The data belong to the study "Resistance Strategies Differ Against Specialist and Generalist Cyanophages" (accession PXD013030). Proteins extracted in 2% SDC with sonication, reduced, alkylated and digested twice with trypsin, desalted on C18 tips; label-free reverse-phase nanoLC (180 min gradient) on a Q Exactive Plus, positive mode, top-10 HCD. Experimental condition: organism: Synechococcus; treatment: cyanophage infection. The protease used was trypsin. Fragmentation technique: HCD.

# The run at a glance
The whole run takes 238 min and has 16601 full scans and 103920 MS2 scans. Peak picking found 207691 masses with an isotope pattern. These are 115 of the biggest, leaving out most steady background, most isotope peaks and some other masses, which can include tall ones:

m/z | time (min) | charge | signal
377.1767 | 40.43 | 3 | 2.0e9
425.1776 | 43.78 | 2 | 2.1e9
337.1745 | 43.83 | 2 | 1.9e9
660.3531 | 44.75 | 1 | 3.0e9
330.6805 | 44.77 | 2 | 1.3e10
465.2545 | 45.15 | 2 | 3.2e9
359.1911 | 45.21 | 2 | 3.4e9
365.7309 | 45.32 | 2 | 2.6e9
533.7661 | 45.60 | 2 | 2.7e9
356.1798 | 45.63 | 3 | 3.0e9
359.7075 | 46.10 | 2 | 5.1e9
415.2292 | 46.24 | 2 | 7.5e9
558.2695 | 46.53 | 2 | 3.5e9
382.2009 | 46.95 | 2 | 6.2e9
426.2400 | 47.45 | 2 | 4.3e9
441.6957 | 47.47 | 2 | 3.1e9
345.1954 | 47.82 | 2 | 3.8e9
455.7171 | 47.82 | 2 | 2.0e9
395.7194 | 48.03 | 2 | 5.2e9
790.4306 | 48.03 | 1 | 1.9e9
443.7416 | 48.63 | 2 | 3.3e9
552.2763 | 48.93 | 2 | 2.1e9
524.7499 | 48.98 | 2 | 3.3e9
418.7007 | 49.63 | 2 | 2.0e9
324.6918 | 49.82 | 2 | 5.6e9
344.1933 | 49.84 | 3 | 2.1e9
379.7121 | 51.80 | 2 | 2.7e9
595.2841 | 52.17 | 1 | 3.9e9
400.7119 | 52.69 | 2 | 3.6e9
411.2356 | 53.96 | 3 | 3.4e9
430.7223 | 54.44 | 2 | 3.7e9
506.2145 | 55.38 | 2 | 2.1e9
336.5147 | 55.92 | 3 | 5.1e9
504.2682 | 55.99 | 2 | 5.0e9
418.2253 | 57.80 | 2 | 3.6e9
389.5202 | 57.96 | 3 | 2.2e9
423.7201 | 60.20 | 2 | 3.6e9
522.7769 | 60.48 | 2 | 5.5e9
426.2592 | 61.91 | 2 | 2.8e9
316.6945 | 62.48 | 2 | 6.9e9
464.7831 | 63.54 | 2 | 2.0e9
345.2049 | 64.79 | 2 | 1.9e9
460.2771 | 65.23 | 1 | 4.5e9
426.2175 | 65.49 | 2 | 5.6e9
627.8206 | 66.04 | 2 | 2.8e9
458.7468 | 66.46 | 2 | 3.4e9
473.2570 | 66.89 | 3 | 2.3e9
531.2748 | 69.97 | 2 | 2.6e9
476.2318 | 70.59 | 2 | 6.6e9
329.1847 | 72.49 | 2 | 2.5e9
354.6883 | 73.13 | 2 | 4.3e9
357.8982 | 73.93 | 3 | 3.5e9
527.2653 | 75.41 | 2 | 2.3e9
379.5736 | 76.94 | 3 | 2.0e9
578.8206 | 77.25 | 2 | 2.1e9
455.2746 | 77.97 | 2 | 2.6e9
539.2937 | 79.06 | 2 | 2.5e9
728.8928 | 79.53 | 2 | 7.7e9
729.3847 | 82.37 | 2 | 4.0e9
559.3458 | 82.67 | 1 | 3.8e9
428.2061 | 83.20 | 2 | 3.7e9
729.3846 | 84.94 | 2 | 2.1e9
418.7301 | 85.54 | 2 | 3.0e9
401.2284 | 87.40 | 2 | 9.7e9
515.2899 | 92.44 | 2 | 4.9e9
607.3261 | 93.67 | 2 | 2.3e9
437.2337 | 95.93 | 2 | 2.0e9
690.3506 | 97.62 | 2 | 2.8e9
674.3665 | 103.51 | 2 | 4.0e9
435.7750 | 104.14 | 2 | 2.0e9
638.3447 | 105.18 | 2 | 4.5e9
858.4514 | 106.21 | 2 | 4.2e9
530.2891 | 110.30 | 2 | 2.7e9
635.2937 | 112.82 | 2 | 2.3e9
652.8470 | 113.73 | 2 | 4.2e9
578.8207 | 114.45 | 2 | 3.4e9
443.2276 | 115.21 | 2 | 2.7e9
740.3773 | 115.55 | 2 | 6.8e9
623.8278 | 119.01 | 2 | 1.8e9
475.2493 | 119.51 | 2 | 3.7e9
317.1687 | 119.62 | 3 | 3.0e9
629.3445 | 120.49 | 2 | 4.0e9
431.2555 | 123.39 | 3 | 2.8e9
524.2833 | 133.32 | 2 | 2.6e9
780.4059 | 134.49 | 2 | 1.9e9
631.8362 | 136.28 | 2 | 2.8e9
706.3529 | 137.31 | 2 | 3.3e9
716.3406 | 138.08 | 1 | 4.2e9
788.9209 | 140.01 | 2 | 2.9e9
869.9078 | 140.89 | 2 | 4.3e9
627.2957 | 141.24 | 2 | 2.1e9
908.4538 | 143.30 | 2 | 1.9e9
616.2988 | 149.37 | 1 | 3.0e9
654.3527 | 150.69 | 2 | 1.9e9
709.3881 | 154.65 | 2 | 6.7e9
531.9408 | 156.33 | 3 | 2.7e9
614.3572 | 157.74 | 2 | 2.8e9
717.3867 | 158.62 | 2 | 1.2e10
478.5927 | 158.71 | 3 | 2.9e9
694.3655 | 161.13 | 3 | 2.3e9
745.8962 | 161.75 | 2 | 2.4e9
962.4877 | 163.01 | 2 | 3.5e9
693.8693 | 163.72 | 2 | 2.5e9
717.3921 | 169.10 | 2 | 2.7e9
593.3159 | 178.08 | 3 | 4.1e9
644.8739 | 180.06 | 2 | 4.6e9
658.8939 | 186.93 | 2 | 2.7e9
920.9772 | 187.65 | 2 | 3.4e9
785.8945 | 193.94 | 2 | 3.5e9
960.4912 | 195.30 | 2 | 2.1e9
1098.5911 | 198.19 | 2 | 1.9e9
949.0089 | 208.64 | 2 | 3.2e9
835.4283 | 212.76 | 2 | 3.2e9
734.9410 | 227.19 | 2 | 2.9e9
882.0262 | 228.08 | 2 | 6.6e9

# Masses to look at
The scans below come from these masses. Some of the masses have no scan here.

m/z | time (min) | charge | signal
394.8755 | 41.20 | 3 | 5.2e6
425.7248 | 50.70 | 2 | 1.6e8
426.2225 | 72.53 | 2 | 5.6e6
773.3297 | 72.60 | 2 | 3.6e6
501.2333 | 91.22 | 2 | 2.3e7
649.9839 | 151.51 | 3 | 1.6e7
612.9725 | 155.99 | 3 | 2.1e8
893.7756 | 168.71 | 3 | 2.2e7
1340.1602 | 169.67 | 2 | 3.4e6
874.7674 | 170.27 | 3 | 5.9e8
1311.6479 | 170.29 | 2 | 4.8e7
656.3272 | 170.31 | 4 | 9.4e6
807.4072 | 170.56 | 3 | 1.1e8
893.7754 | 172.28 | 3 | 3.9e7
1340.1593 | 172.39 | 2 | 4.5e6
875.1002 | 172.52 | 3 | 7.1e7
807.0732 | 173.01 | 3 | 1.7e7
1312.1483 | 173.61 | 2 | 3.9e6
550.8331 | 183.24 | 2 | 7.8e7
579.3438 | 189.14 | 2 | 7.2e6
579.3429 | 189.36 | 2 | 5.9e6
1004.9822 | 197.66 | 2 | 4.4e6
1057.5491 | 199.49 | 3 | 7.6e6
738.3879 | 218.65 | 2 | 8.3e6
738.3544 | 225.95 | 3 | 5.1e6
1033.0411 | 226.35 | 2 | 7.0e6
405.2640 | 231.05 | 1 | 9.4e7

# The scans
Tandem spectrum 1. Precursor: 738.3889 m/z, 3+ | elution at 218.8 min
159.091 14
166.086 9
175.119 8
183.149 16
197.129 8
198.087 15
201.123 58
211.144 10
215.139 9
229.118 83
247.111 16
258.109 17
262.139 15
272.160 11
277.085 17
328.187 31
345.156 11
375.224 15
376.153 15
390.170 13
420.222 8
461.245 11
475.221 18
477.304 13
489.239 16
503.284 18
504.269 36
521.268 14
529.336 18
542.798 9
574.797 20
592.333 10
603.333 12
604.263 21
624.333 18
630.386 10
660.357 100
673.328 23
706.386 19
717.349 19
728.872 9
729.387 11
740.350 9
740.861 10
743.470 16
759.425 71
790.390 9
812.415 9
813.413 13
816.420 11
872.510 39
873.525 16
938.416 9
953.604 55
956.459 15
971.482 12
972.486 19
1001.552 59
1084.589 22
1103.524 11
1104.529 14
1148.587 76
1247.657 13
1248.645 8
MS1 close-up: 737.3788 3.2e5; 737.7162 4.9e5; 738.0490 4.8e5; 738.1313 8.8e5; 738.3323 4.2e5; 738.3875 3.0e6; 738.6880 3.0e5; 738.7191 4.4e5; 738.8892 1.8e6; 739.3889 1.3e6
Possible identities:
1. ADAIC[+57.0215]LGEDWQPLLTPALTK at M+1: more likely than not, 75%
Peak assignments: 159.091 -> immonium W, 258.109 -> b3, 477.304 -> y9 2+, 529.336 -> y5, 630.386 -> y6, 743.470 -> y7, 953.604 -> y9

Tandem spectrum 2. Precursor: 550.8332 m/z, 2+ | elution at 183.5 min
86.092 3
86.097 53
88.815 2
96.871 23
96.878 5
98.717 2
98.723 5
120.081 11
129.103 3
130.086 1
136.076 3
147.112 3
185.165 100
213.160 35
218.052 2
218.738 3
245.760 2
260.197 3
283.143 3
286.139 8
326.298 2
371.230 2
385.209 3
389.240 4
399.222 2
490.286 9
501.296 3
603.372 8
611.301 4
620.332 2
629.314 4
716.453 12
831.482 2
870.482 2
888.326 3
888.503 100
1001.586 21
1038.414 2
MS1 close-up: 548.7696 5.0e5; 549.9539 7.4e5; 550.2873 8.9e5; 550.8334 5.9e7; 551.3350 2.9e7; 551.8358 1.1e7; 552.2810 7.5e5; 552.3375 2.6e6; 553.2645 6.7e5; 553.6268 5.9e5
Possible identities:
1. VLGDLLTELK: almost certain, 99%
Peak assignments: 86.097 -> immonium L/I, 129.103 -> y1-H2O, 130.086 -> y1-NH3, 147.112 -> y1, 185.165 -> a2, 213.160 -> b2, 260.197 -> y2, 286.139 -> int(LGD), 371.230 -> y3-H2O, 385.209 -> b4, 389.240 -> y3, 399.222 -> int(LGDL), 490.286 -> y4, 501.296 -> y9 2+, 603.372 -> y5, 716.453 -> y6, 831.482 -> y7, 870.482 -> y8-H2O, 888.503 -> y8, 1001.586 -> y9

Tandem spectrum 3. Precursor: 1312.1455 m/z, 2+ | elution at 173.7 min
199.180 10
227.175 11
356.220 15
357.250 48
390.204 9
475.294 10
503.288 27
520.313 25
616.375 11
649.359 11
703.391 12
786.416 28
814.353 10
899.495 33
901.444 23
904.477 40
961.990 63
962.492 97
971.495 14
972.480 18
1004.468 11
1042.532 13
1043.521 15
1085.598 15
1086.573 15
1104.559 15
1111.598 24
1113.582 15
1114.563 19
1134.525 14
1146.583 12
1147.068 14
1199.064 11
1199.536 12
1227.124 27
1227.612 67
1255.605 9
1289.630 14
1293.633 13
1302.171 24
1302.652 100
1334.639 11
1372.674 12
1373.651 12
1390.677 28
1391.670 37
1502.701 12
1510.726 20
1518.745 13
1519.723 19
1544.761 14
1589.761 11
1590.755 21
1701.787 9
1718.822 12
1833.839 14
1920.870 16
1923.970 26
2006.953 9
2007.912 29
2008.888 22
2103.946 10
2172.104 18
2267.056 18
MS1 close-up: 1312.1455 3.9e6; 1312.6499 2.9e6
Possible identities:
1. LLEFLSSDQAQGGYAAAN[+0.9840]HEYPLK: almost certain, 99%
Peak assignments: 199.180 -> a2, 227.175 -> b2, 356.220 -> b3, 357.250 -> y3, 390.204 -> int(LEF), 475.294 -> a4, 503.288 -> b4, 520.313 -> y4, 616.375 -> b5, 649.359 -> y5, 786.416 -> y6, 901.444 -> y7, 972.480 -> y8, 1004.468 -> y19 2+, 1043.521 -> y9, 1104.559 -> b10, 1114.563 -> y10, 1134.525 -> y21 2+, 1199.064 -> y22 2+, 1255.605 -> y23 2+, 1289.630 -> b12, 1334.639 -> y12, 1373.651 -> y13-H2O, 1391.670 -> y13, 1502.701 -> y14-NH3, 1519.723 -> y14, 1590.755 -> y15, 1701.787 -> y16-NH3, 1718.822 -> y16, 1833.839 -> y17, 1920.870 -> y18, 2007.912 -> y19, 2103.946 -> b20, 2267.056 -> b21

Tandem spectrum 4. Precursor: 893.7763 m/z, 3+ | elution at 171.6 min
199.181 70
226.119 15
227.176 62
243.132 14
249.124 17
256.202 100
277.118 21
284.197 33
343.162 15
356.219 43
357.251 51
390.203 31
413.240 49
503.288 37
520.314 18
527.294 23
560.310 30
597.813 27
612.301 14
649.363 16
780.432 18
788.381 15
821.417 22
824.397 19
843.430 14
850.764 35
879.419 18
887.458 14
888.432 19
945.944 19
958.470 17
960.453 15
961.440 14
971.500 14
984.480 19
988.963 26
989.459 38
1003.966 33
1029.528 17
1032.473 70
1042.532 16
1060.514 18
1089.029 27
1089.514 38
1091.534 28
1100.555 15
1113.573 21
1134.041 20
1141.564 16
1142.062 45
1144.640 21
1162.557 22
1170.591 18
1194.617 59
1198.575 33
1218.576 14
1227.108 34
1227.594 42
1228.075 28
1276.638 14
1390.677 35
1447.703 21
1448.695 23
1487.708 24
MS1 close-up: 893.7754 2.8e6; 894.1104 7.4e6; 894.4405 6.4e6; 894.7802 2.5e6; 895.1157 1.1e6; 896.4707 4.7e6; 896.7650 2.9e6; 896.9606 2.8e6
Possible identities: unidentified

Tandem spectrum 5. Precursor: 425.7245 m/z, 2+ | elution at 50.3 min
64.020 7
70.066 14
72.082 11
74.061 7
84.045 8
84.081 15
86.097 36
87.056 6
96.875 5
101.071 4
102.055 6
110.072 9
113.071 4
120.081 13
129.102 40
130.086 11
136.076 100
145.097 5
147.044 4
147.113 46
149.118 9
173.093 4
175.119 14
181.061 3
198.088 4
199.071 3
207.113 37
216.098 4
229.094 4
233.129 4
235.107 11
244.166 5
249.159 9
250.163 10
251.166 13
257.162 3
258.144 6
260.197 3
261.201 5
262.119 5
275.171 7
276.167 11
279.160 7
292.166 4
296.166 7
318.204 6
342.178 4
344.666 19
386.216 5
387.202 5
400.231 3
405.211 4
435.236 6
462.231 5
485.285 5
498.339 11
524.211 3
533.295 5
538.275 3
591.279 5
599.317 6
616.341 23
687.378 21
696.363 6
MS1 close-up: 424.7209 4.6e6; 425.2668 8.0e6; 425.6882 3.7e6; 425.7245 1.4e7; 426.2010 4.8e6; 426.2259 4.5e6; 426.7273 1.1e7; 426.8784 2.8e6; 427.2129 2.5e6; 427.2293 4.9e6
Possible identities:
1. YANNLQK: highly likely, 95%
Peak assignments: 84.045 -> immonium Q-NH3, 84.081 -> immonium K-NH3, 86.097 -> immonium L/I, 87.056 -> immonium N, 101.071 -> immonium Q, 129.102 -> y1-H2O, 130.086 -> y1-NH3, 136.076 -> immonium Y, 147.113 -> y1, 207.113 -> a2, 229.094 -> int(NN), 235.107 -> b2, 257.162 -> y2-H2O, 258.144 -> y2-NH3, 275.171 -> y2, 342.178 -> int(NNL), 599.317 -> y5-NH3, 616.341 -> y5, 687.378 -> y6

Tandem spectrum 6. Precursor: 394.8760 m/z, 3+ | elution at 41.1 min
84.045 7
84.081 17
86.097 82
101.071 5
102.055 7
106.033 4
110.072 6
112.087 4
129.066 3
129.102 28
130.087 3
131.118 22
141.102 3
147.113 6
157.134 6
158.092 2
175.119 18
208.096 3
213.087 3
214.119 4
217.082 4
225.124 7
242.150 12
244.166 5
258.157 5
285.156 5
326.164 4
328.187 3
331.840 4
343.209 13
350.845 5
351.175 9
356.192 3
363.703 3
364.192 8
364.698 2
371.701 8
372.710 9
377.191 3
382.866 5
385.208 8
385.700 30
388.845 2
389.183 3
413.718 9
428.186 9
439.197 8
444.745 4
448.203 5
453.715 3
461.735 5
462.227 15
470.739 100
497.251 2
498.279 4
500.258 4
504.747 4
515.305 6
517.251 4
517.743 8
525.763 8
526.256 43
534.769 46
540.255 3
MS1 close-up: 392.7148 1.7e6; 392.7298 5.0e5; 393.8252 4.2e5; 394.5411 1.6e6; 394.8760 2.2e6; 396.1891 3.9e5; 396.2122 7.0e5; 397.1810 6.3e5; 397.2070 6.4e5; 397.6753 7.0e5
Possible identities:
1. LQNSSHPSRR at M+1: highly likely, 95%
Peak assignments: 84.045 -> immonium Q-NH3, 86.097 -> immonium L/I, 101.071 -> immonium Q, 110.072 -> immonium H, 112.087 -> immonium R-NH3, 158.092 -> y1-NH3, 175.119 -> y1, 225.124 -> b2-NH3, 242.150 -> b2, 258.157 -> y4 2+, 356.192 -> b3, 413.718 -> y7 2+, 461.735 -> y8-H2O 2+, 462.227 -> y8-NH3 2+, 470.739 -> y8 2+, 498.279 -> y4-NH3, 515.305 -> y4, 525.763 -> y9-H2O 2+, 526.256 -> y9-NH3 2+, 534.769 -> y9 2+

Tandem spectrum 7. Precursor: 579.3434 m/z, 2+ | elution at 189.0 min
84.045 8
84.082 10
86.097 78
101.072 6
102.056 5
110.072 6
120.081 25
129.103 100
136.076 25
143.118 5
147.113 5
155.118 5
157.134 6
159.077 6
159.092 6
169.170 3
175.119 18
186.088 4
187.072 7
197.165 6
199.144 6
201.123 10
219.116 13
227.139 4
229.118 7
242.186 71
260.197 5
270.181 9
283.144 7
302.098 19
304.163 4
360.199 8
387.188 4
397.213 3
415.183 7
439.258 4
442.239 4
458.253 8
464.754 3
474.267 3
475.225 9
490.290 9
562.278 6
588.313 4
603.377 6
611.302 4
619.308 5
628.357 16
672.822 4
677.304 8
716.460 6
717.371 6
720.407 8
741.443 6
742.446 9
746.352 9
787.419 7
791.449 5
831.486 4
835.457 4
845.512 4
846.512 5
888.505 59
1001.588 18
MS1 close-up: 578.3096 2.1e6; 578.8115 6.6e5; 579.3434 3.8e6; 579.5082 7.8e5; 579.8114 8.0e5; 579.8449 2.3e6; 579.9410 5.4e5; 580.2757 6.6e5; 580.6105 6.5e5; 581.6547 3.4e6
Relative to scan 2, this peptide measures about 57.02 Da heavier. Shared peaks include scan 2's y1, y2, y4, y5, y6, y7, y8 and y9. Moved by the same mass: scan 2's b2 to 270.181.
Possible identities:
1. [+57.0215]-VLGDLLTELK: highly likely, 85%
Peak assignments: 84.045 -> immonium E-H2O, 84.082 -> immonium K-NH3, 86.097 -> immonium L/I, 102.056 -> immonium E, 129.103 -> a1, 147.113 -> y1, 201.123 -> int(DL-CO), 229.118 -> int(DL), 242.186 -> a2, 260.197 -> y2, 270.181 -> b2, 490.290 -> y4, 603.377 -> y5, 716.460 -> y6, 831.486 -> y7, 888.505 -> y8, 1001.588 -> y9

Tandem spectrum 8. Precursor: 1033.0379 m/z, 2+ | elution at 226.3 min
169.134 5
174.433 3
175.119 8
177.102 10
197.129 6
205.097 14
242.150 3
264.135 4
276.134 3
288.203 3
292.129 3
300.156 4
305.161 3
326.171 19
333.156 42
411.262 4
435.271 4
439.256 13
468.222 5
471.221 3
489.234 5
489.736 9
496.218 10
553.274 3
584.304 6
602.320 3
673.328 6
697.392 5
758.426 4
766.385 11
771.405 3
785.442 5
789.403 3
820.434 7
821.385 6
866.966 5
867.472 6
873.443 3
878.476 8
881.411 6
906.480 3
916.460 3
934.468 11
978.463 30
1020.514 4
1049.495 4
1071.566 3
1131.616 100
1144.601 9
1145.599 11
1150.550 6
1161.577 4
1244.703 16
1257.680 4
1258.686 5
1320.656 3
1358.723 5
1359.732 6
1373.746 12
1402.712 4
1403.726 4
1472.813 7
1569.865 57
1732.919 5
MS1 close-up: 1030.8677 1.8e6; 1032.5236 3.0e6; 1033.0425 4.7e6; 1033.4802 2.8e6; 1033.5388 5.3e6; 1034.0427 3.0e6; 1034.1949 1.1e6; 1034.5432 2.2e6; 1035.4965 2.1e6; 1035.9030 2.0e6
Possible identities:
1. GFQYPVEIPGVSNLEFLR: almost certain, 99%
Peak assignments: 169.134 -> int(PV-CO), 175.119 -> y1, 177.102 -> a2, 197.129 -> int(PV), 205.097 -> b2, 264.135 -> int(QY-CO), 276.134 -> int(FQ), 288.203 -> y2, 292.129 -> int(QY), 305.161 -> a3, 326.171 -> int(PVE), 333.156 -> b3, 435.271 -> y3, 439.256 -> int(PVEI), 468.222 -> a4, 489.234 -> int(YPVE), 496.218 -> b4, 785.442 -> y14 2+, 821.385 -> b7, 866.966 -> y15 2+, 867.472 -> y15 2+ isotope, 878.476 -> y7, 916.460 -> b8-H2O, 934.468 -> b8, 1131.616 -> y10, 1244.703 -> y11, 1373.746 -> y12, 1472.813 -> y13, 1569.865 -> y14, 1732.919 -> y15

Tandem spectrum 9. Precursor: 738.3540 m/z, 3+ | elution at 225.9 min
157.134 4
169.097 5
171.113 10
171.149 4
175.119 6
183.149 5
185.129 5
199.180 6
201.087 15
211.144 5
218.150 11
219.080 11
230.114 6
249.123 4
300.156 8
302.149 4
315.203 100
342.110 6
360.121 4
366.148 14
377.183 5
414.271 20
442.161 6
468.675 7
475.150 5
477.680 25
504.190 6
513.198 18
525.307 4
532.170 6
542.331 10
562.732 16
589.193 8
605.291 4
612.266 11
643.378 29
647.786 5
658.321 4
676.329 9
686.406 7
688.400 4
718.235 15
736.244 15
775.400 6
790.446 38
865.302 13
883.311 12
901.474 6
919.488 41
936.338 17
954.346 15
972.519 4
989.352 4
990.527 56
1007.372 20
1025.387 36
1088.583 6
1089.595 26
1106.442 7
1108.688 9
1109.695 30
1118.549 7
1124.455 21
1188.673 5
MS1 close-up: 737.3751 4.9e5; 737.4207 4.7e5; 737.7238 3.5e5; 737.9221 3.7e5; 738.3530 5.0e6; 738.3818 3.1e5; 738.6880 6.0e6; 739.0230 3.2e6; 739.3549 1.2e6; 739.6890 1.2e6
Possible identities:
1. ETM[+15.9949]DGGEFAAVVAEFTQVPAK: almost certain, 99%
Peak assignments: 169.097 -> int(PA), 171.113 -> int(AV), 201.087 -> int(AE), 218.150 -> y2, 230.114 -> int(TQ), 249.123 -> int(FT), 300.156 -> int(VAE), 315.203 -> y3, 360.121 -> b3-H2O, 377.183 -> int(FTQ), 414.271 -> y4, 475.150 -> b4-H2O, 525.307 -> y5-NH3, 532.170 -> b5-H2O, 542.331 -> y5, 589.193 -> b6-H2O, 643.378 -> y6, 718.235 -> b7-H2O, 736.244 -> b7, 790.446 -> y7, 865.302 -> b8-H2O, 883.311 -> b8, 901.474 -> y8-H2O, 919.488 -> y8, 936.338 -> b9-H2O, 954.346 -> b9, 972.519 -> y9-H2O, 990.527 -> y9, 1007.372 -> b10-H2O, 1025.387 -> b10, 1089.595 -> y10, 1106.442 -> b11-H2O, 1124.455 -> b11, 1188.673 -> y11

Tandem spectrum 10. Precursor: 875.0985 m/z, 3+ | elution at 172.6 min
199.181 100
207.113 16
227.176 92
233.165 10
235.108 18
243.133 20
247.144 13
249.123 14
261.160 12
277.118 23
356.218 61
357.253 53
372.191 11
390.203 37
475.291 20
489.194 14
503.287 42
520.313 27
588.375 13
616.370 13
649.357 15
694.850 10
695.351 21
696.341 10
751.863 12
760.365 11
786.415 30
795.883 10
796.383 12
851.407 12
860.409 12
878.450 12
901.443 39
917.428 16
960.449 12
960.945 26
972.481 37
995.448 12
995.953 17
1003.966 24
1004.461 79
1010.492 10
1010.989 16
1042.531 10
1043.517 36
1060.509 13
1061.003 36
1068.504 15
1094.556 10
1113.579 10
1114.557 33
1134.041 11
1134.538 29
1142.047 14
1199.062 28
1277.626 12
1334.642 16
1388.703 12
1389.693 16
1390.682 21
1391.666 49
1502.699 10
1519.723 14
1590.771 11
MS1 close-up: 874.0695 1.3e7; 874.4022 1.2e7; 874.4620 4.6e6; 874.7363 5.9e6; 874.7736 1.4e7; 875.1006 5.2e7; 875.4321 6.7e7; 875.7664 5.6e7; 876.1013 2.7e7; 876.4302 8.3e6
Same neutral mass as scan 3, in a different charge state. Shared peaks include that scan's y10, y12, y13, y14, y15, y19 2+, y21 2+ and y22 2+.
Possible identities:
1. LLEFLSSDQAQGGYAAAN[+0.9840]HEYPLK: almost certain, 99%
Peak assignments: 199.181 -> a2, 207.113 -> int(YA-CO), 227.176 -> b2, 233.165 -> int(FL-CO), 235.108 -> int(YA), 243.133 -> int(LE), 249.123 -> int(EF-CO), 261.160 -> int(FL), 277.118 -> int(EF), 356.218 -> b3, 357.253 -> y3, 372.191 -> int(LEF-H2O), 390.203 -> int(LEF), 475.291 -> a4, 503.287 -> b4, 520.313 -> y4, 588.375 -> a5, 616.370 -> b5, 649.357 -> y5, 696.341 -> y13 2+, 760.365 -> y14 2+, 786.415 -> y6, 795.883 -> y15 2+, 796.383 -> y15 2+ isotope, 851.407 -> y16-NH3 2+, 901.443 -> y7, 917.428 -> y17 2+, 960.945 -> y18 2+, 972.481 -> y8, 995.448 -> y19-H2O 2+, 995.953 -> y19-NH3 2+, 1004.461 -> y19 2+, 1043.517 -> y9, 1061.003 -> y20 2+, 1114.557 -> y10, 1134.538 -> y21 2+, 1199.062 -> y22 2+, 1277.626 -> y11, 1334.642 -> y12, 1391.666 -> y13, 1502.699 -> y14-NH3, 1519.723 -> y14, 1590.771 -> y15

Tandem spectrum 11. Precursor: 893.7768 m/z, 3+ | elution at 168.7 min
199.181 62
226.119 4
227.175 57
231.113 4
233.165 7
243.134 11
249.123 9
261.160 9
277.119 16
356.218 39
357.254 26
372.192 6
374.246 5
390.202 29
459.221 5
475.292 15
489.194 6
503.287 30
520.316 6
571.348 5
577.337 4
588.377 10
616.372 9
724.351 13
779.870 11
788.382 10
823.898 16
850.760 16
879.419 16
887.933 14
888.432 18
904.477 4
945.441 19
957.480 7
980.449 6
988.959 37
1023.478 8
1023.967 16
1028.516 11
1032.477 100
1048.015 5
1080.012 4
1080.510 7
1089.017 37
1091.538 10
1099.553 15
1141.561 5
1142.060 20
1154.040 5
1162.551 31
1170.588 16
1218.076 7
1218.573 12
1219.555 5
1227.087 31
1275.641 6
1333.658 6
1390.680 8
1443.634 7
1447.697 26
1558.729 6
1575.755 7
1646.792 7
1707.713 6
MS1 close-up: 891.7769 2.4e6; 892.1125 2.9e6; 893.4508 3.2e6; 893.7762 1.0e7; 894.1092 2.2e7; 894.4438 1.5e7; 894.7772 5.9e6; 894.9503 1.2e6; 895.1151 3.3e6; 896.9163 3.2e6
Relative to scan 3, this peptide measures about 56.03 Da heavier. Recurring here: scan 3's b2, b3, b4, b5, y3 and y4. Moved by the same mass: that scan's y7 to 957.480, y8 to 1028.516, y9 to 1099.553, y10 to 1170.588, y12 to 1390.680.
Possible identities:
1. LLEFLSSDQAQGGYAAANH[+57.0215]EYPLK: about even, 60%
2. LLEFLSSDQAQGGYAAANHE[+57.0215]YPLK: less likely, 10%
Peak assignments (first sequence): 199.181 -> a2, 227.175 -> b2, 233.165 -> int(FL-CO), 243.134 -> int(LE), 249.123 -> int(EF-CO), 261.160 -> int(FL), 277.119 -> int(EF), 356.218 -> b3, 357.254 -> y3, 372.192 -> int(LEF-H2O), 390.202 -> int(LEF), 475.292 -> a4, 503.287 -> b4, 520.316 -> y4, 588.377 -> a5, 616.372 -> b5, 724.351 -> y13 2+, 779.870 -> y14-NH3 2+, 788.382 -> y14 2+, 823.898 -> y15 2+, 879.419 -> y16-NH3 2+, 887.933 -> y16 2+, 888.432 -> y16 2+ isotope, 945.441 -> y17 2+, 957.480 -> y7, 980.449 -> y18-NH3 2+, 988.959 -> y18 2+, 1023.478 -> y19-H2O 2+, 1023.967 -> y19-NH3 2+, 1028.516 -> y8, 1032.477 -> y19 2+, 1080.012 -> y20-H2O 2+, 1080.510 -> b20 2+, 1089.017 -> y20 2+, 1099.553 -> y9, 1154.040 -> y21-NH3 2+, 1162.551 -> y21 2+, 1170.588 -> y10, 1218.076 -> y22-H2O 2+, 1218.573 -> y22-H2O 2+ isotope, 1333.658 -> y11, 1390.680 -> y12, 1447.697 -> y13, 1558.729 -> y14-NH3, 1575.755 -> y14, 1646.792 -> y15

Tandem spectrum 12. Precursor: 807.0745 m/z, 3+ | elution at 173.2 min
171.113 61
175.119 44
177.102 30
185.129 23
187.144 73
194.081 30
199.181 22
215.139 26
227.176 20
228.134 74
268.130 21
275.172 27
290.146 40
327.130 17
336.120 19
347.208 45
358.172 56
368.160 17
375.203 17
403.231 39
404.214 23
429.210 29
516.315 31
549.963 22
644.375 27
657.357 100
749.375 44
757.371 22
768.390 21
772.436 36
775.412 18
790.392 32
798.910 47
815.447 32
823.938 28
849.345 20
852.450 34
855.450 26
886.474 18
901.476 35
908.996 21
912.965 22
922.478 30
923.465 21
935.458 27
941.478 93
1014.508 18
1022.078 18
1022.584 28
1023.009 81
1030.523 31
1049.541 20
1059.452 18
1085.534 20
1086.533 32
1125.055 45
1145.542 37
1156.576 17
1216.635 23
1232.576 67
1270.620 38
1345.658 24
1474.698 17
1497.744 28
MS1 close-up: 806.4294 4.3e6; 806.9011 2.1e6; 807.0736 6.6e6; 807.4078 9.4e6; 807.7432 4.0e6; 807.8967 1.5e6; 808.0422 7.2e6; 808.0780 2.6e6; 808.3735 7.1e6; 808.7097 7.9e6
Possible identities:
1. AVGFYGDLVNINAYHQPGVEAGK: almost certain, 99%
Peak assignments: 171.113 -> b2, 228.134 -> b3, 275.172 -> y3, 336.120 -> int(YGD), 347.208 -> a4, 368.160 -> int(GFY), 375.203 -> b4, 404.214 -> y4, 657.357 -> y7, 749.375 -> y14 2+, 768.390 -> y8-NH3, 790.392 -> y15-NH3 2+, 798.910 -> y15 2+, 855.450 -> y16 2+, 912.965 -> y17 2+, 941.478 -> y18 2+, 1023.009 -> y19 2+, 1085.534 -> y10, 1125.055 -> y21 2+, 1156.576 -> y11, 1270.620 -> y12, 1497.744 -> b14
Looks chimeric with: TISTTDDDVELSDEEQQLLDR, charge 3, m/z 808.04; its peaks: 175.119 -> y1, 215.139 -> b2, 290.146 -> y2, 403.231 -> y3, 516.315 -> y4, 644.375 -> y5, 772.436 -> y6, 849.345 -> b8, 901.476 -> y7, 1030.523 -> y8, 1145.542 -> y9, 1232.576 -> y10, 1345.658 -> y11, 1474.698 -> y12

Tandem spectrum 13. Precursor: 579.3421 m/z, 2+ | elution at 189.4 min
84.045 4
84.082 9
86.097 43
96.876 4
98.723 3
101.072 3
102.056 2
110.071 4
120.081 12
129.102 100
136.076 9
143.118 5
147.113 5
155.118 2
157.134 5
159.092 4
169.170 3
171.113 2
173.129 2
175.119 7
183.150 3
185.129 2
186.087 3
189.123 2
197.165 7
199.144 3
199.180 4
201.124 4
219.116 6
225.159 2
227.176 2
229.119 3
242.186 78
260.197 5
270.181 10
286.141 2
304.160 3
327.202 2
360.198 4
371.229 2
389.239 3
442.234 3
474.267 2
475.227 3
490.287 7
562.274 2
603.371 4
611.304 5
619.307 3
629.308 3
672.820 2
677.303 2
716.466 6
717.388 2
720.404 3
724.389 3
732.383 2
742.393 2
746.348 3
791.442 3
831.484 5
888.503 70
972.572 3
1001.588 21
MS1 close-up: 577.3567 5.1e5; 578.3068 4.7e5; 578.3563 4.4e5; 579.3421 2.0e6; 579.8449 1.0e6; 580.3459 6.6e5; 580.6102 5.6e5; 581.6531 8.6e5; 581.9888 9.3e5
Same precursor as scan 7 and at about the same time. The peaks in common include that scan's b2, y1, y2, y4, y5, y7, y8 and y9.
Possible identities:
1. [+57.0215]-VLGDLLTELK: highly likely, 90%
Peak assignments: 84.045 -> immonium E-H2O, 84.082 -> immonium K-NH3, 86.097 -> immonium L/I, 102.056 -> immonium E, 129.102 -> a1, 143.118 -> int(LG-CO), 147.113 -> y1, 171.113 -> int(LG), 199.180 -> int(LL-CO), 201.124 -> int(DL-CO), 227.176 -> int(LL), 229.119 -> int(DL), 242.186 -> a2, 260.197 -> y2, 270.181 -> b2, 286.141 -> int(LGD), 327.202 -> b3, 371.229 -> y3-H2O, 389.239 -> y3, 442.234 -> b4, 490.287 -> y4, 603.371 -> y5, 831.484 -> y7, 888.503 -> y8, 1001.588 -> y9

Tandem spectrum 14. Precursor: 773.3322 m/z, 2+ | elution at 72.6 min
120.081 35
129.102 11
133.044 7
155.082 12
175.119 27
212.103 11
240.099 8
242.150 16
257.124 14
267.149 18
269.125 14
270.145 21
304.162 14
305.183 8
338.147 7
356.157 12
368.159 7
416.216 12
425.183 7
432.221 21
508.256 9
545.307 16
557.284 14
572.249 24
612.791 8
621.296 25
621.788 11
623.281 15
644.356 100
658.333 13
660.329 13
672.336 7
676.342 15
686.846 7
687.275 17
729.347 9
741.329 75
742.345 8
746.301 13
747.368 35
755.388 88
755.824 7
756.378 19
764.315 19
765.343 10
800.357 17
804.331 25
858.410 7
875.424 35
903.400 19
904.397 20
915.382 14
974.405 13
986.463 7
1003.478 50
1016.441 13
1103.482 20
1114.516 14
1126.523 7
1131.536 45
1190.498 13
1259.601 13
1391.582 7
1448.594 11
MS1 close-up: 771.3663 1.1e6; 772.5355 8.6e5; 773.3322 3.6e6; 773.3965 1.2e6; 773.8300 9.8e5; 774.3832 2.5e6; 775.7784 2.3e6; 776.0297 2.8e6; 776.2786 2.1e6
Possible identities:
1. PGGGSSSTDIDYM[+15.9949]SR: almost certain, 99%
Peak assignments: 155.082 -> b2, 175.119 -> y1, 212.103 -> b3, 269.125 -> b4, 338.147 -> b5-H2O, 356.157 -> b5, 572.249 -> y4, 623.281 -> y5-CH4SO, 687.275 -> y5, 741.329 -> precursor-CH4SO 2+, 746.301 -> b9, 764.315 -> precursor-H2O 2+, 800.357 -> y6, 915.382 -> y7, 974.405 -> b11, 1016.441 -> y8, 1190.498 -> y10, 1391.582 -> y13, 1448.594 -> y14

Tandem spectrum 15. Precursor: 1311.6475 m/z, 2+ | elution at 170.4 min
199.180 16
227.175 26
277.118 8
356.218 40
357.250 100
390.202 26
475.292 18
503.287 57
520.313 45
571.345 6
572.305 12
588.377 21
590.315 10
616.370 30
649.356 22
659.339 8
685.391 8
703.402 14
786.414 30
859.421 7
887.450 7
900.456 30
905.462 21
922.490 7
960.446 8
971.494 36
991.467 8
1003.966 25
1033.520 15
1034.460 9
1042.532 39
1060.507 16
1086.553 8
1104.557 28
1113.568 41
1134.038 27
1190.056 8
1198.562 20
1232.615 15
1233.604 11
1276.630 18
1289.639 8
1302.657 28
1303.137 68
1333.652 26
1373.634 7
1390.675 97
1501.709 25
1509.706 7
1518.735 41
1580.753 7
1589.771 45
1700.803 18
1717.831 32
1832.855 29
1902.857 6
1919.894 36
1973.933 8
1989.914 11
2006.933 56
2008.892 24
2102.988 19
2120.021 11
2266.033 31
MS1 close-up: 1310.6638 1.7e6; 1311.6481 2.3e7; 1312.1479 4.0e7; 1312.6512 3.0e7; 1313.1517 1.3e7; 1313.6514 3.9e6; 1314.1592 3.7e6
Relative to scan 10, the neutral mass is about 0.99 Da lighter. Recurring here: scan 10's b2, b3, b4, b5, y3, y4, y5 and y6. Moved by the same mass: that scan's y7 to 900.456, y8 to 971.494, y9 to 1042.532, y10 to 1113.568, y11 to 1276.630.
Possible identities:
1. LLEFLSSDQAQGGYAAANHEYPLK: almost certain, 99%
Peak assignments: 199.180 -> a2, 227.175 -> b2, 277.118 -> int(EF), 356.218 -> b3, 357.250 -> y3, 390.202 -> int(LEF), 475.292 -> a4, 503.287 -> b4, 520.313 -> y4, 588.377 -> a5, 616.370 -> b5, 649.356 -> y5, 685.391 -> b6-H2O, 703.402 -> b6, 786.414 -> y6, 859.421 -> y16 2+, 887.450 -> b8-H2O, 900.456 -> y7, 905.462 -> b8, 960.446 -> y18 2+, 971.494 -> y8, 1003.966 -> y19 2+, 1033.520 -> b9, 1042.532 -> y9, 1060.507 -> y20 2+, 1086.553 -> b10-H2O, 1104.557 -> b10, 1113.568 -> y10, 1134.038 -> y21 2+, 1190.056 -> y22-NH3 2+, 1198.562 -> y22 2+, 1232.615 -> b11, 1276.630 -> y11, 1289.639 -> b12, 1303.137 -> precursor-NH3 2+, 1333.652 -> y12, 1390.675 -> y13, 1501.709 -> y14-NH3, 1518.735 -> y14, 1580.753 -> b15, 1589.771 -> y15, 1700.803 -> y16-NH3, 1717.831 -> y16, 1832.855 -> y17, 1902.857 -> y18-NH3, 1919.894 -> y18, 1973.933 -> b19, 2006.933 -> y19, 2102.988 -> b20, 2120.021 -> y20, 2266.033 -> b21

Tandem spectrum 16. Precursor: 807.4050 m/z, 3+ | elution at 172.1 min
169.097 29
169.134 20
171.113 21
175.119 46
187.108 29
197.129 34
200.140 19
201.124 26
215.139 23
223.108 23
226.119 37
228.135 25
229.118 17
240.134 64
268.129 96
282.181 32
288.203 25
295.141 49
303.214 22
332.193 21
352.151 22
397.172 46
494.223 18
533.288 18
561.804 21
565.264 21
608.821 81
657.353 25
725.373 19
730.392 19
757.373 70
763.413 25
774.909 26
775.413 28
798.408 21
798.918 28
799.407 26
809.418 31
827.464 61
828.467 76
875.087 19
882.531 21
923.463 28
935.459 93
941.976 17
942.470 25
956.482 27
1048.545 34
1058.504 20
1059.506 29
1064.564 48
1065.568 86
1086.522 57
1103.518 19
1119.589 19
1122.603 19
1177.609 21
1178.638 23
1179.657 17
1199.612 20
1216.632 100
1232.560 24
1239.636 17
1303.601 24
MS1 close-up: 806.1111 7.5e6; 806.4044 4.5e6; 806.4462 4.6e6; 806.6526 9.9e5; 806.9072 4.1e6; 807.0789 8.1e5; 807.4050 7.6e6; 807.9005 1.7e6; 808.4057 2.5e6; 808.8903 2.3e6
Compared with scan 12, this peptide measures about 0.99 Da heavier. Recurring here: scan 12's b2, b3 and y7. Moved by the same mass, divided by the ion's charge: scan 12's y10 to 1086.522, y15 2+ to 799.407, y18 2+ to 941.976.
Possible identities:
1. AVGFYGDLVNINAYHQ[+0.9840]PGVEAGK: more likely than not, 75%
Peak assignments: 171.113 -> b2, 187.108 -> y2-NH3, 200.140 -> a3, 228.135 -> b3, 657.353 -> y7, 799.407 -> y15 2+, 923.463 -> y9, 941.976 -> y18 2+, 942.470 -> y18 2+ isotope, 1086.522 -> y10

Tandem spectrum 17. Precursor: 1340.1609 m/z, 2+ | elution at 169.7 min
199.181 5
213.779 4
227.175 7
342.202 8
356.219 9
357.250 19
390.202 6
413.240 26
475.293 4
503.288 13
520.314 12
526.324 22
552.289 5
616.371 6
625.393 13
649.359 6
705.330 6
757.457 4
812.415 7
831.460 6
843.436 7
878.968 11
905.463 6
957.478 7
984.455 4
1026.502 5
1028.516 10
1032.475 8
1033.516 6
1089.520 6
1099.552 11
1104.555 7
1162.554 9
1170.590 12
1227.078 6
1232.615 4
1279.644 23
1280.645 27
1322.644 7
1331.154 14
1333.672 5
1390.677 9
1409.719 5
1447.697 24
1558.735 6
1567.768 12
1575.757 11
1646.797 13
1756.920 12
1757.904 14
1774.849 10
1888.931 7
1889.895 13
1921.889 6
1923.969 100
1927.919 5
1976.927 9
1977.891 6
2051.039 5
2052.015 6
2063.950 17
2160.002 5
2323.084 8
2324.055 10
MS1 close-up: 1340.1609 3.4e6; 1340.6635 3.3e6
Against scan 15, the neutral mass is about 57.03 Da heavier. The peaks in common include scan 15's b5, b8, b9, b10, b11, y3, y4 and y5. Shifted by that mass: scan 15's b20 to 2160.002, b21 to 2323.084, y6 to 843.436, y7 to 957.478, y8 to 1028.516.
Possible identities:
1. LLEFLSSDQAQGGYAAANH[+57.0215]EYPLK: highly likely, 90%
Peak assignments: 199.181 -> a2, 227.175 -> b2, 356.219 -> b3, 357.250 -> y3, 390.202 -> int(LEF), 475.293 -> a4, 503.288 -> b4, 520.314 -> y4, 616.371 -> b5, 649.359 -> y5, 843.436 -> y6, 905.463 -> b8, 957.478 -> y7, 1028.516 -> y8, 1032.475 -> y19 2+, 1033.516 -> b9, 1099.552 -> y9, 1104.555 -> b10, 1162.554 -> y21 2+, 1170.590 -> y10, 1227.078 -> y22 2+, 1232.615 -> b11, 1331.154 -> precursor-H2O 2+, 1333.672 -> y11, 1390.677 -> y12, 1447.697 -> y13, 1558.735 -> y14-NH3, 1575.757 -> y14, 1646.797 -> y15, 1774.849 -> y16, 1889.895 -> y17, 1976.927 -> y18, 2063.950 -> y19, 2160.002 -> b20, 2323.084 -> b21

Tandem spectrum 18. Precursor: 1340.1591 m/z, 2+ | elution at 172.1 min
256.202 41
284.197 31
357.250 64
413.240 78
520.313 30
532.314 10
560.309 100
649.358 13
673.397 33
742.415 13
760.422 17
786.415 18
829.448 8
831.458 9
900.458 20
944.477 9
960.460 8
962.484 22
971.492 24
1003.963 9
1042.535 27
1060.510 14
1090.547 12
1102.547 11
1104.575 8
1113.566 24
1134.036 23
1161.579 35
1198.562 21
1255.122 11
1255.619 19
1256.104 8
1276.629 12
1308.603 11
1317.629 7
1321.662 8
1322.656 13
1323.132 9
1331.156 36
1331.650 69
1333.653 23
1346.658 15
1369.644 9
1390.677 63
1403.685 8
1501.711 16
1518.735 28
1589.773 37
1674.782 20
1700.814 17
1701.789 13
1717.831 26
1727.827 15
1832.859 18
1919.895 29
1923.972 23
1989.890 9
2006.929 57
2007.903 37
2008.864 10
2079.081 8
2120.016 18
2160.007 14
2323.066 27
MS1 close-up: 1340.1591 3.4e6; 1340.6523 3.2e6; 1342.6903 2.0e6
The same precursor as scan 17, but 2 min later. A modification may sit on another residue here, which would move the fragments between the two sites. Recurring here: scan 17's b20, b21, y3, y4 and y5.
Possible identities:
1. [+57.0215]-LLEFLSSDQAQGGYAAANHEYPLK: more likely than not, 70%
Peak assignments: 256.202 -> a2, 284.197 -> b2, 357.250 -> y3, 413.240 -> b3, 520.313 -> y4, 532.314 -> a4, 560.309 -> b4, 649.358 -> y5, 673.397 -> b5, 742.415 -> b6-H2O, 760.422 -> b6, 786.415 -> y6, 829.448 -> b7-H2O, 900.458 -> y7, 944.477 -> b8-H2O, 960.460 -> y18 2+, 962.484 -> b8, 971.492 -> y8, 1003.963 -> y19 2+, 1042.535 -> y9, 1060.510 -> y20 2+, 1090.547 -> b9, 1113.566 -> y10, 1134.036 -> y21 2+, 1161.579 -> b10, 1198.562 -> y22 2+, 1276.629 -> y11, 1331.156 -> precursor-H2O 2+, 1331.650 -> precursor-NH3 2+, 1333.653 -> y12, 1346.658 -> b12, 1390.677 -> y13, 1403.685 -> b13, 1501.711 -> y14-NH3, 1518.735 -> y14, 1589.773 -> y15, 1700.814 -> y16-NH3, 1717.831 -> y16, 1832.859 -> y17, 1919.895 -> y18, 1989.890 -> y19-NH3, 2006.929 -> y19, 2120.016 -> y20, 2160.007 -> b20, 2323.066 -> b21

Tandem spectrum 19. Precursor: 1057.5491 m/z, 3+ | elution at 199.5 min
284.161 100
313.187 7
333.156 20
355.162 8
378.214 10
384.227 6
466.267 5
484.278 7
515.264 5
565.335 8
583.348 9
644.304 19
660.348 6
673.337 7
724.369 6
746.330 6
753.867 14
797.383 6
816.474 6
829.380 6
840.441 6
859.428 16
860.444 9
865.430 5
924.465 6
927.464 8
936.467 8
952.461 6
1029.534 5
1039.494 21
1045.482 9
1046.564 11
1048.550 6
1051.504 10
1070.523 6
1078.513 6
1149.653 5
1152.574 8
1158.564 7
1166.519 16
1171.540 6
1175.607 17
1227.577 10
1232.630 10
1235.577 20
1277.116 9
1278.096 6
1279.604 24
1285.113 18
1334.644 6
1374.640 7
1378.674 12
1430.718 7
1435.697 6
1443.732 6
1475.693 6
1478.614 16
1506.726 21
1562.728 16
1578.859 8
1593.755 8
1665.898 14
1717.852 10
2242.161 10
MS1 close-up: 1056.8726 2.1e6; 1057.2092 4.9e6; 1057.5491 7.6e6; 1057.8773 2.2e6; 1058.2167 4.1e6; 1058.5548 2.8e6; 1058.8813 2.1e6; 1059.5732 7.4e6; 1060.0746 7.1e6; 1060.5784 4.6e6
Possible identities:
1. RQFLDLSSVEGPTGQ[+0.9840]TVQLGQPAAFQEPPA at M+1: more likely than not, 65%
2. RQFLDLSSVEGPTGQTVQLGQPAAFQEPPA at M+2: less likely, 25%
Peak assignments (first sequence): 284.161 -> y3, 355.162 -> int(QEP), 378.214 -> b6-H2O 2+, 515.264 -> int(PAAFQ), 644.304 -> int(PAAFQE), 660.348 -> b5, 859.428 -> b16 2+, 927.464 -> y9, 1029.534 -> b19 2+, 1046.564 -> b9, 1175.607 -> b10, 1232.630 -> b11, 1430.718 -> b13, 1443.732 -> b27 2+, 1717.852 -> b16

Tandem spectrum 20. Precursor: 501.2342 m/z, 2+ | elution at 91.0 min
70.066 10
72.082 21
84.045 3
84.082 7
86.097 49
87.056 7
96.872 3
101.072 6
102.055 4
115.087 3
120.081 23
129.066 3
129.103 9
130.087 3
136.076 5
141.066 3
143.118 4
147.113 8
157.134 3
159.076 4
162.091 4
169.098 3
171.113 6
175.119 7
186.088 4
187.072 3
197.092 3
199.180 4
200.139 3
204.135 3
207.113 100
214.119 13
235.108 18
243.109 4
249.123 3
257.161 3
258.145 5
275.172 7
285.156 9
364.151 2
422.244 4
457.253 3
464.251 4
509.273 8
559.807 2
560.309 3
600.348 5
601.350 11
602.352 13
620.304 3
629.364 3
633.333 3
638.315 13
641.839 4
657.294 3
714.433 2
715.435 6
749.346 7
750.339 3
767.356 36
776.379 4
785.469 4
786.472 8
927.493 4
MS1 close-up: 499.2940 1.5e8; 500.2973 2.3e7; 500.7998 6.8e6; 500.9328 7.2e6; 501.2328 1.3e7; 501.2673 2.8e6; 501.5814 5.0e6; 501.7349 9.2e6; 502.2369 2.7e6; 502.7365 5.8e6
Possible identities:
1. SFEESFQK: almost certain, 99%
Peak assignments: 84.045 -> immonium E-H2O, 84.082 -> immonium K-NH3, 101.072 -> immonium Q, 102.055 -> immonium E, 120.081 -> immonium F, 129.103 -> y1-H2O, 130.087 -> y1-NH3, 147.113 -> y1, 207.113 -> a2, 235.108 -> b2, 257.161 -> y2-H2O, 258.145 -> y2-NH3, 275.172 -> y2, 364.151 -> b3, 422.244 -> y3, 509.273 -> y4, 620.304 -> y5-H2O, 638.315 -> y5, 749.346 -> y6-H2O, 750.339 -> y6-NH3, 767.356 -> y6

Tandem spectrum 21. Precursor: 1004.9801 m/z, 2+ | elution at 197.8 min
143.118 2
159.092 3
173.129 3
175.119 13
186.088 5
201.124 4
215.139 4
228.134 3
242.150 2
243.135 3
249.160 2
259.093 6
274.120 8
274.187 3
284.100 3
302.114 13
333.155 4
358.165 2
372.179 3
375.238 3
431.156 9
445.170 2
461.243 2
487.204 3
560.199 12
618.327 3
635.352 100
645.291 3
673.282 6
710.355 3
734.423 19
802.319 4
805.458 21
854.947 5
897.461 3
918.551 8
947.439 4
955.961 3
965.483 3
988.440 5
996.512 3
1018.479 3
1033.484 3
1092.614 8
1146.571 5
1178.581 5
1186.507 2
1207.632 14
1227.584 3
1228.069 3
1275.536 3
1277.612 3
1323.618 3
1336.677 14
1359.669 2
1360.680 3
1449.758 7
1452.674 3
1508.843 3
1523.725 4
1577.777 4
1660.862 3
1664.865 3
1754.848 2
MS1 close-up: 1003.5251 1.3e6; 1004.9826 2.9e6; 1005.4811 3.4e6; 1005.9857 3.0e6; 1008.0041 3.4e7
Possible identities:
1. DWEELEDSSLAVPYTVR: almost certain, 99%
Peak assignments: 159.092 -> immonium W, 173.129 -> int(SL-CO), 175.119 -> y1, 201.124 -> int(SL), 215.139 -> int(EL-CO), 243.135 -> int(EL), 259.093 -> int(EE), 274.120 -> a2, 274.187 -> y2, 284.100 -> b2-H2O, 302.114 -> b2, 372.179 -> int(EEL), 375.238 -> y3, 431.156 -> b3, 445.170 -> int(WEE), 461.243 -> int(VPYT), 487.204 -> int(ELED), 560.199 -> b4, 618.327 -> y5-NH3, 635.352 -> y5, 645.291 -> a5, 673.282 -> b5, 734.423 -> y6, 802.319 -> b6, 805.458 -> y7, 918.551 -> y8, 1092.614 -> y10, 1186.507 -> b10-H2O, 1207.632 -> y11, 1275.536 -> b11, 1336.677 -> y12, 1449.758 -> y13

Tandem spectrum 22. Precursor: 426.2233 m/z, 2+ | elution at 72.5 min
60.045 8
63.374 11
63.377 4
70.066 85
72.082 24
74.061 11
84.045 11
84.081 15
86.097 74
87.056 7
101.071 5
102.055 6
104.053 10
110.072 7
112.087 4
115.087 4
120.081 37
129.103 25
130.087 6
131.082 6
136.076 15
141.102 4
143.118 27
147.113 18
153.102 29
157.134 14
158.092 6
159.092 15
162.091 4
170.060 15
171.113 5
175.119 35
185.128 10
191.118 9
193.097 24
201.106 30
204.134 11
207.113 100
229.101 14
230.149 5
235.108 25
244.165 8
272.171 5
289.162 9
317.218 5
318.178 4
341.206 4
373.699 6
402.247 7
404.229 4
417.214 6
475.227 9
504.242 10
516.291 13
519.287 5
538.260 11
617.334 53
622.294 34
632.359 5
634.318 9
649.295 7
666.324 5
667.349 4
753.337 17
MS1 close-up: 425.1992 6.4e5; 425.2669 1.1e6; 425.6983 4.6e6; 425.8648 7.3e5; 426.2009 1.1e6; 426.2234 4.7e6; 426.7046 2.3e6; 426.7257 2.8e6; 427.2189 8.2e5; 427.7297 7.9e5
Possible identities:
1. SFTNLNR: almost certain, 98%
Peak assignments: 60.045 -> a1, 74.061 -> immonium T, 86.097 -> immonium L/I, 87.056 -> immonium N, 112.087 -> immonium R-NH3, 120.081 -> immonium F, 158.092 -> y1-NH3, 175.119 -> y1, 207.113 -> a2, 235.108 -> b2, 289.162 -> y2, 373.699 -> y6-H2O 2+, 402.247 -> y3, 417.214 -> precursor-H2O 2+, 516.291 -> y4, 617.334 -> y5

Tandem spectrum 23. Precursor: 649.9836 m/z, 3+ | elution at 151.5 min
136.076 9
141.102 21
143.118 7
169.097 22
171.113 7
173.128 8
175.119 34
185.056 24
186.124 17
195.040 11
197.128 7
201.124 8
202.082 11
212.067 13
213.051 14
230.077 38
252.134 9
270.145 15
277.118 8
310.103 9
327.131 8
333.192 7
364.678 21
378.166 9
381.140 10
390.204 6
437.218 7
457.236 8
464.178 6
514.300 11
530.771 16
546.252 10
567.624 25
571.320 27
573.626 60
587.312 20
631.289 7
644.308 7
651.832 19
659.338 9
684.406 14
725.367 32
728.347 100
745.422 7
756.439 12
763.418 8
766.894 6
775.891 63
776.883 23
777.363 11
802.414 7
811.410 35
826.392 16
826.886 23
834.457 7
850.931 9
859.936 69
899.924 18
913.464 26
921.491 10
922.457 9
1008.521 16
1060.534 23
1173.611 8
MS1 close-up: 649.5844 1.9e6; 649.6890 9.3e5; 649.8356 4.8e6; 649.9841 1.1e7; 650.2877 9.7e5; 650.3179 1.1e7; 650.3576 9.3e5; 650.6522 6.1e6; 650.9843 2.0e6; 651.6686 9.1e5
Possible identities:
1. DNPATFELFGKPGHFDR: almost certain, 99%
Peak assignments: 141.102 -> int(PA-CO), 169.097 -> int(PA), 175.119 -> y1, 186.124 -> int(GK), 202.082 -> a2, 212.067 -> b2-H2O, 213.051 -> b2-NH3, 230.077 -> b2, 252.134 -> int(PAT-H2O), 270.145 -> int(PAT), 277.118 -> int(FE), 310.103 -> b3-NH3, 327.131 -> b3, 333.192 -> int(FGK), 364.678 -> y6 2+, 378.166 -> int(TFE), 381.140 -> b4-NH3, 390.204 -> int(FEL), 437.218 -> y3, 457.236 -> y8 2+, 530.771 -> y9 2+, 546.252 -> int(PATFE), 573.626 -> y15 3+, 587.312 -> y10 2+, 631.289 -> y5, 644.308 -> precursor-NH3 3+, 651.832 -> y11 2+, 659.338 -> int(PATFEL), 725.367 -> y12 2+, 728.347 -> y6, 775.891 -> y13 2+, 811.410 -> y14 2+, 850.931 -> y15-H2O 2+, 859.936 -> y15 2+, 913.464 -> y8, 1060.534 -> y9, 1173.611 -> y10

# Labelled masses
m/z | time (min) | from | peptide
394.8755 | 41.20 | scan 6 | LQNSSHPSRR at M+1
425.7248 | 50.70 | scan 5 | YANNLQK
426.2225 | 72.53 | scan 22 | SFTNLNR
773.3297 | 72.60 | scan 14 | PGGGSSSTDIDYM[+15.9949]SR
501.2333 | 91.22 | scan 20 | SFEESFQK
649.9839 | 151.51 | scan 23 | DNPATFELFGKPGHFDR
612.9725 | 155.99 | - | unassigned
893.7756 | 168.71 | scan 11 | LLEFLSSDQAQGGYAAANH[+57.0215]EYPLK (uncertain)
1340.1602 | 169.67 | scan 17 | LLEFLSSDQAQGGYAAANH[+57.0215]EYPLK
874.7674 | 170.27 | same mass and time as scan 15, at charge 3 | LLEFLSSDQAQGGYAAANHEYPLK
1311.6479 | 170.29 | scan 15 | LLEFLSSDQAQGGYAAANHEYPLK
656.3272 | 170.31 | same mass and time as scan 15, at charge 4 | LLEFLSSDQAQGGYAAANHEYPLK
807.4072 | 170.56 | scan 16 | AVGFYGDLVNINAYHQ[+0.9840]PGVEAGK (uncertain)
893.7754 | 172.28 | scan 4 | unassigned
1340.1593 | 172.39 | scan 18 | [+57.0215]-LLEFLSSDQAQGGYAAANHEYPLK (uncertain)
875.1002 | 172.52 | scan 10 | LLEFLSSDQAQGGYAAAN[+0.9840]HEYPLK
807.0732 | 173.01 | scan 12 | AVGFYGDLVNINAYHQPGVEAGK
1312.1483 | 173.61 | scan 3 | LLEFLSSDQAQGGYAAAN[+0.9840]HEYPLK
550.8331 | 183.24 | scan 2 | VLGDLLTELK
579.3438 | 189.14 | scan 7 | [+57.0215]-VLGDLLTELK
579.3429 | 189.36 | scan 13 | [+57.0215]-VLGDLLTELK
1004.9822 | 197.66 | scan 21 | DWEELEDSSLAVPYTVR
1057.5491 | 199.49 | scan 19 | RQFLDLSSVEGPTGQ[+0.9840]TVQLGQPAAFQEPPA at M+1 (uncertain)
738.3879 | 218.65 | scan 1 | ADAIC[+57.0215]LGEDWQPLLTPALTK at M+1 (uncertain)
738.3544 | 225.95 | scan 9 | ETM[+15.9949]DGGEFAAVVAEFTQVPAK
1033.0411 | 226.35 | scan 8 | GFQYPVEIPGVSNLEFLR
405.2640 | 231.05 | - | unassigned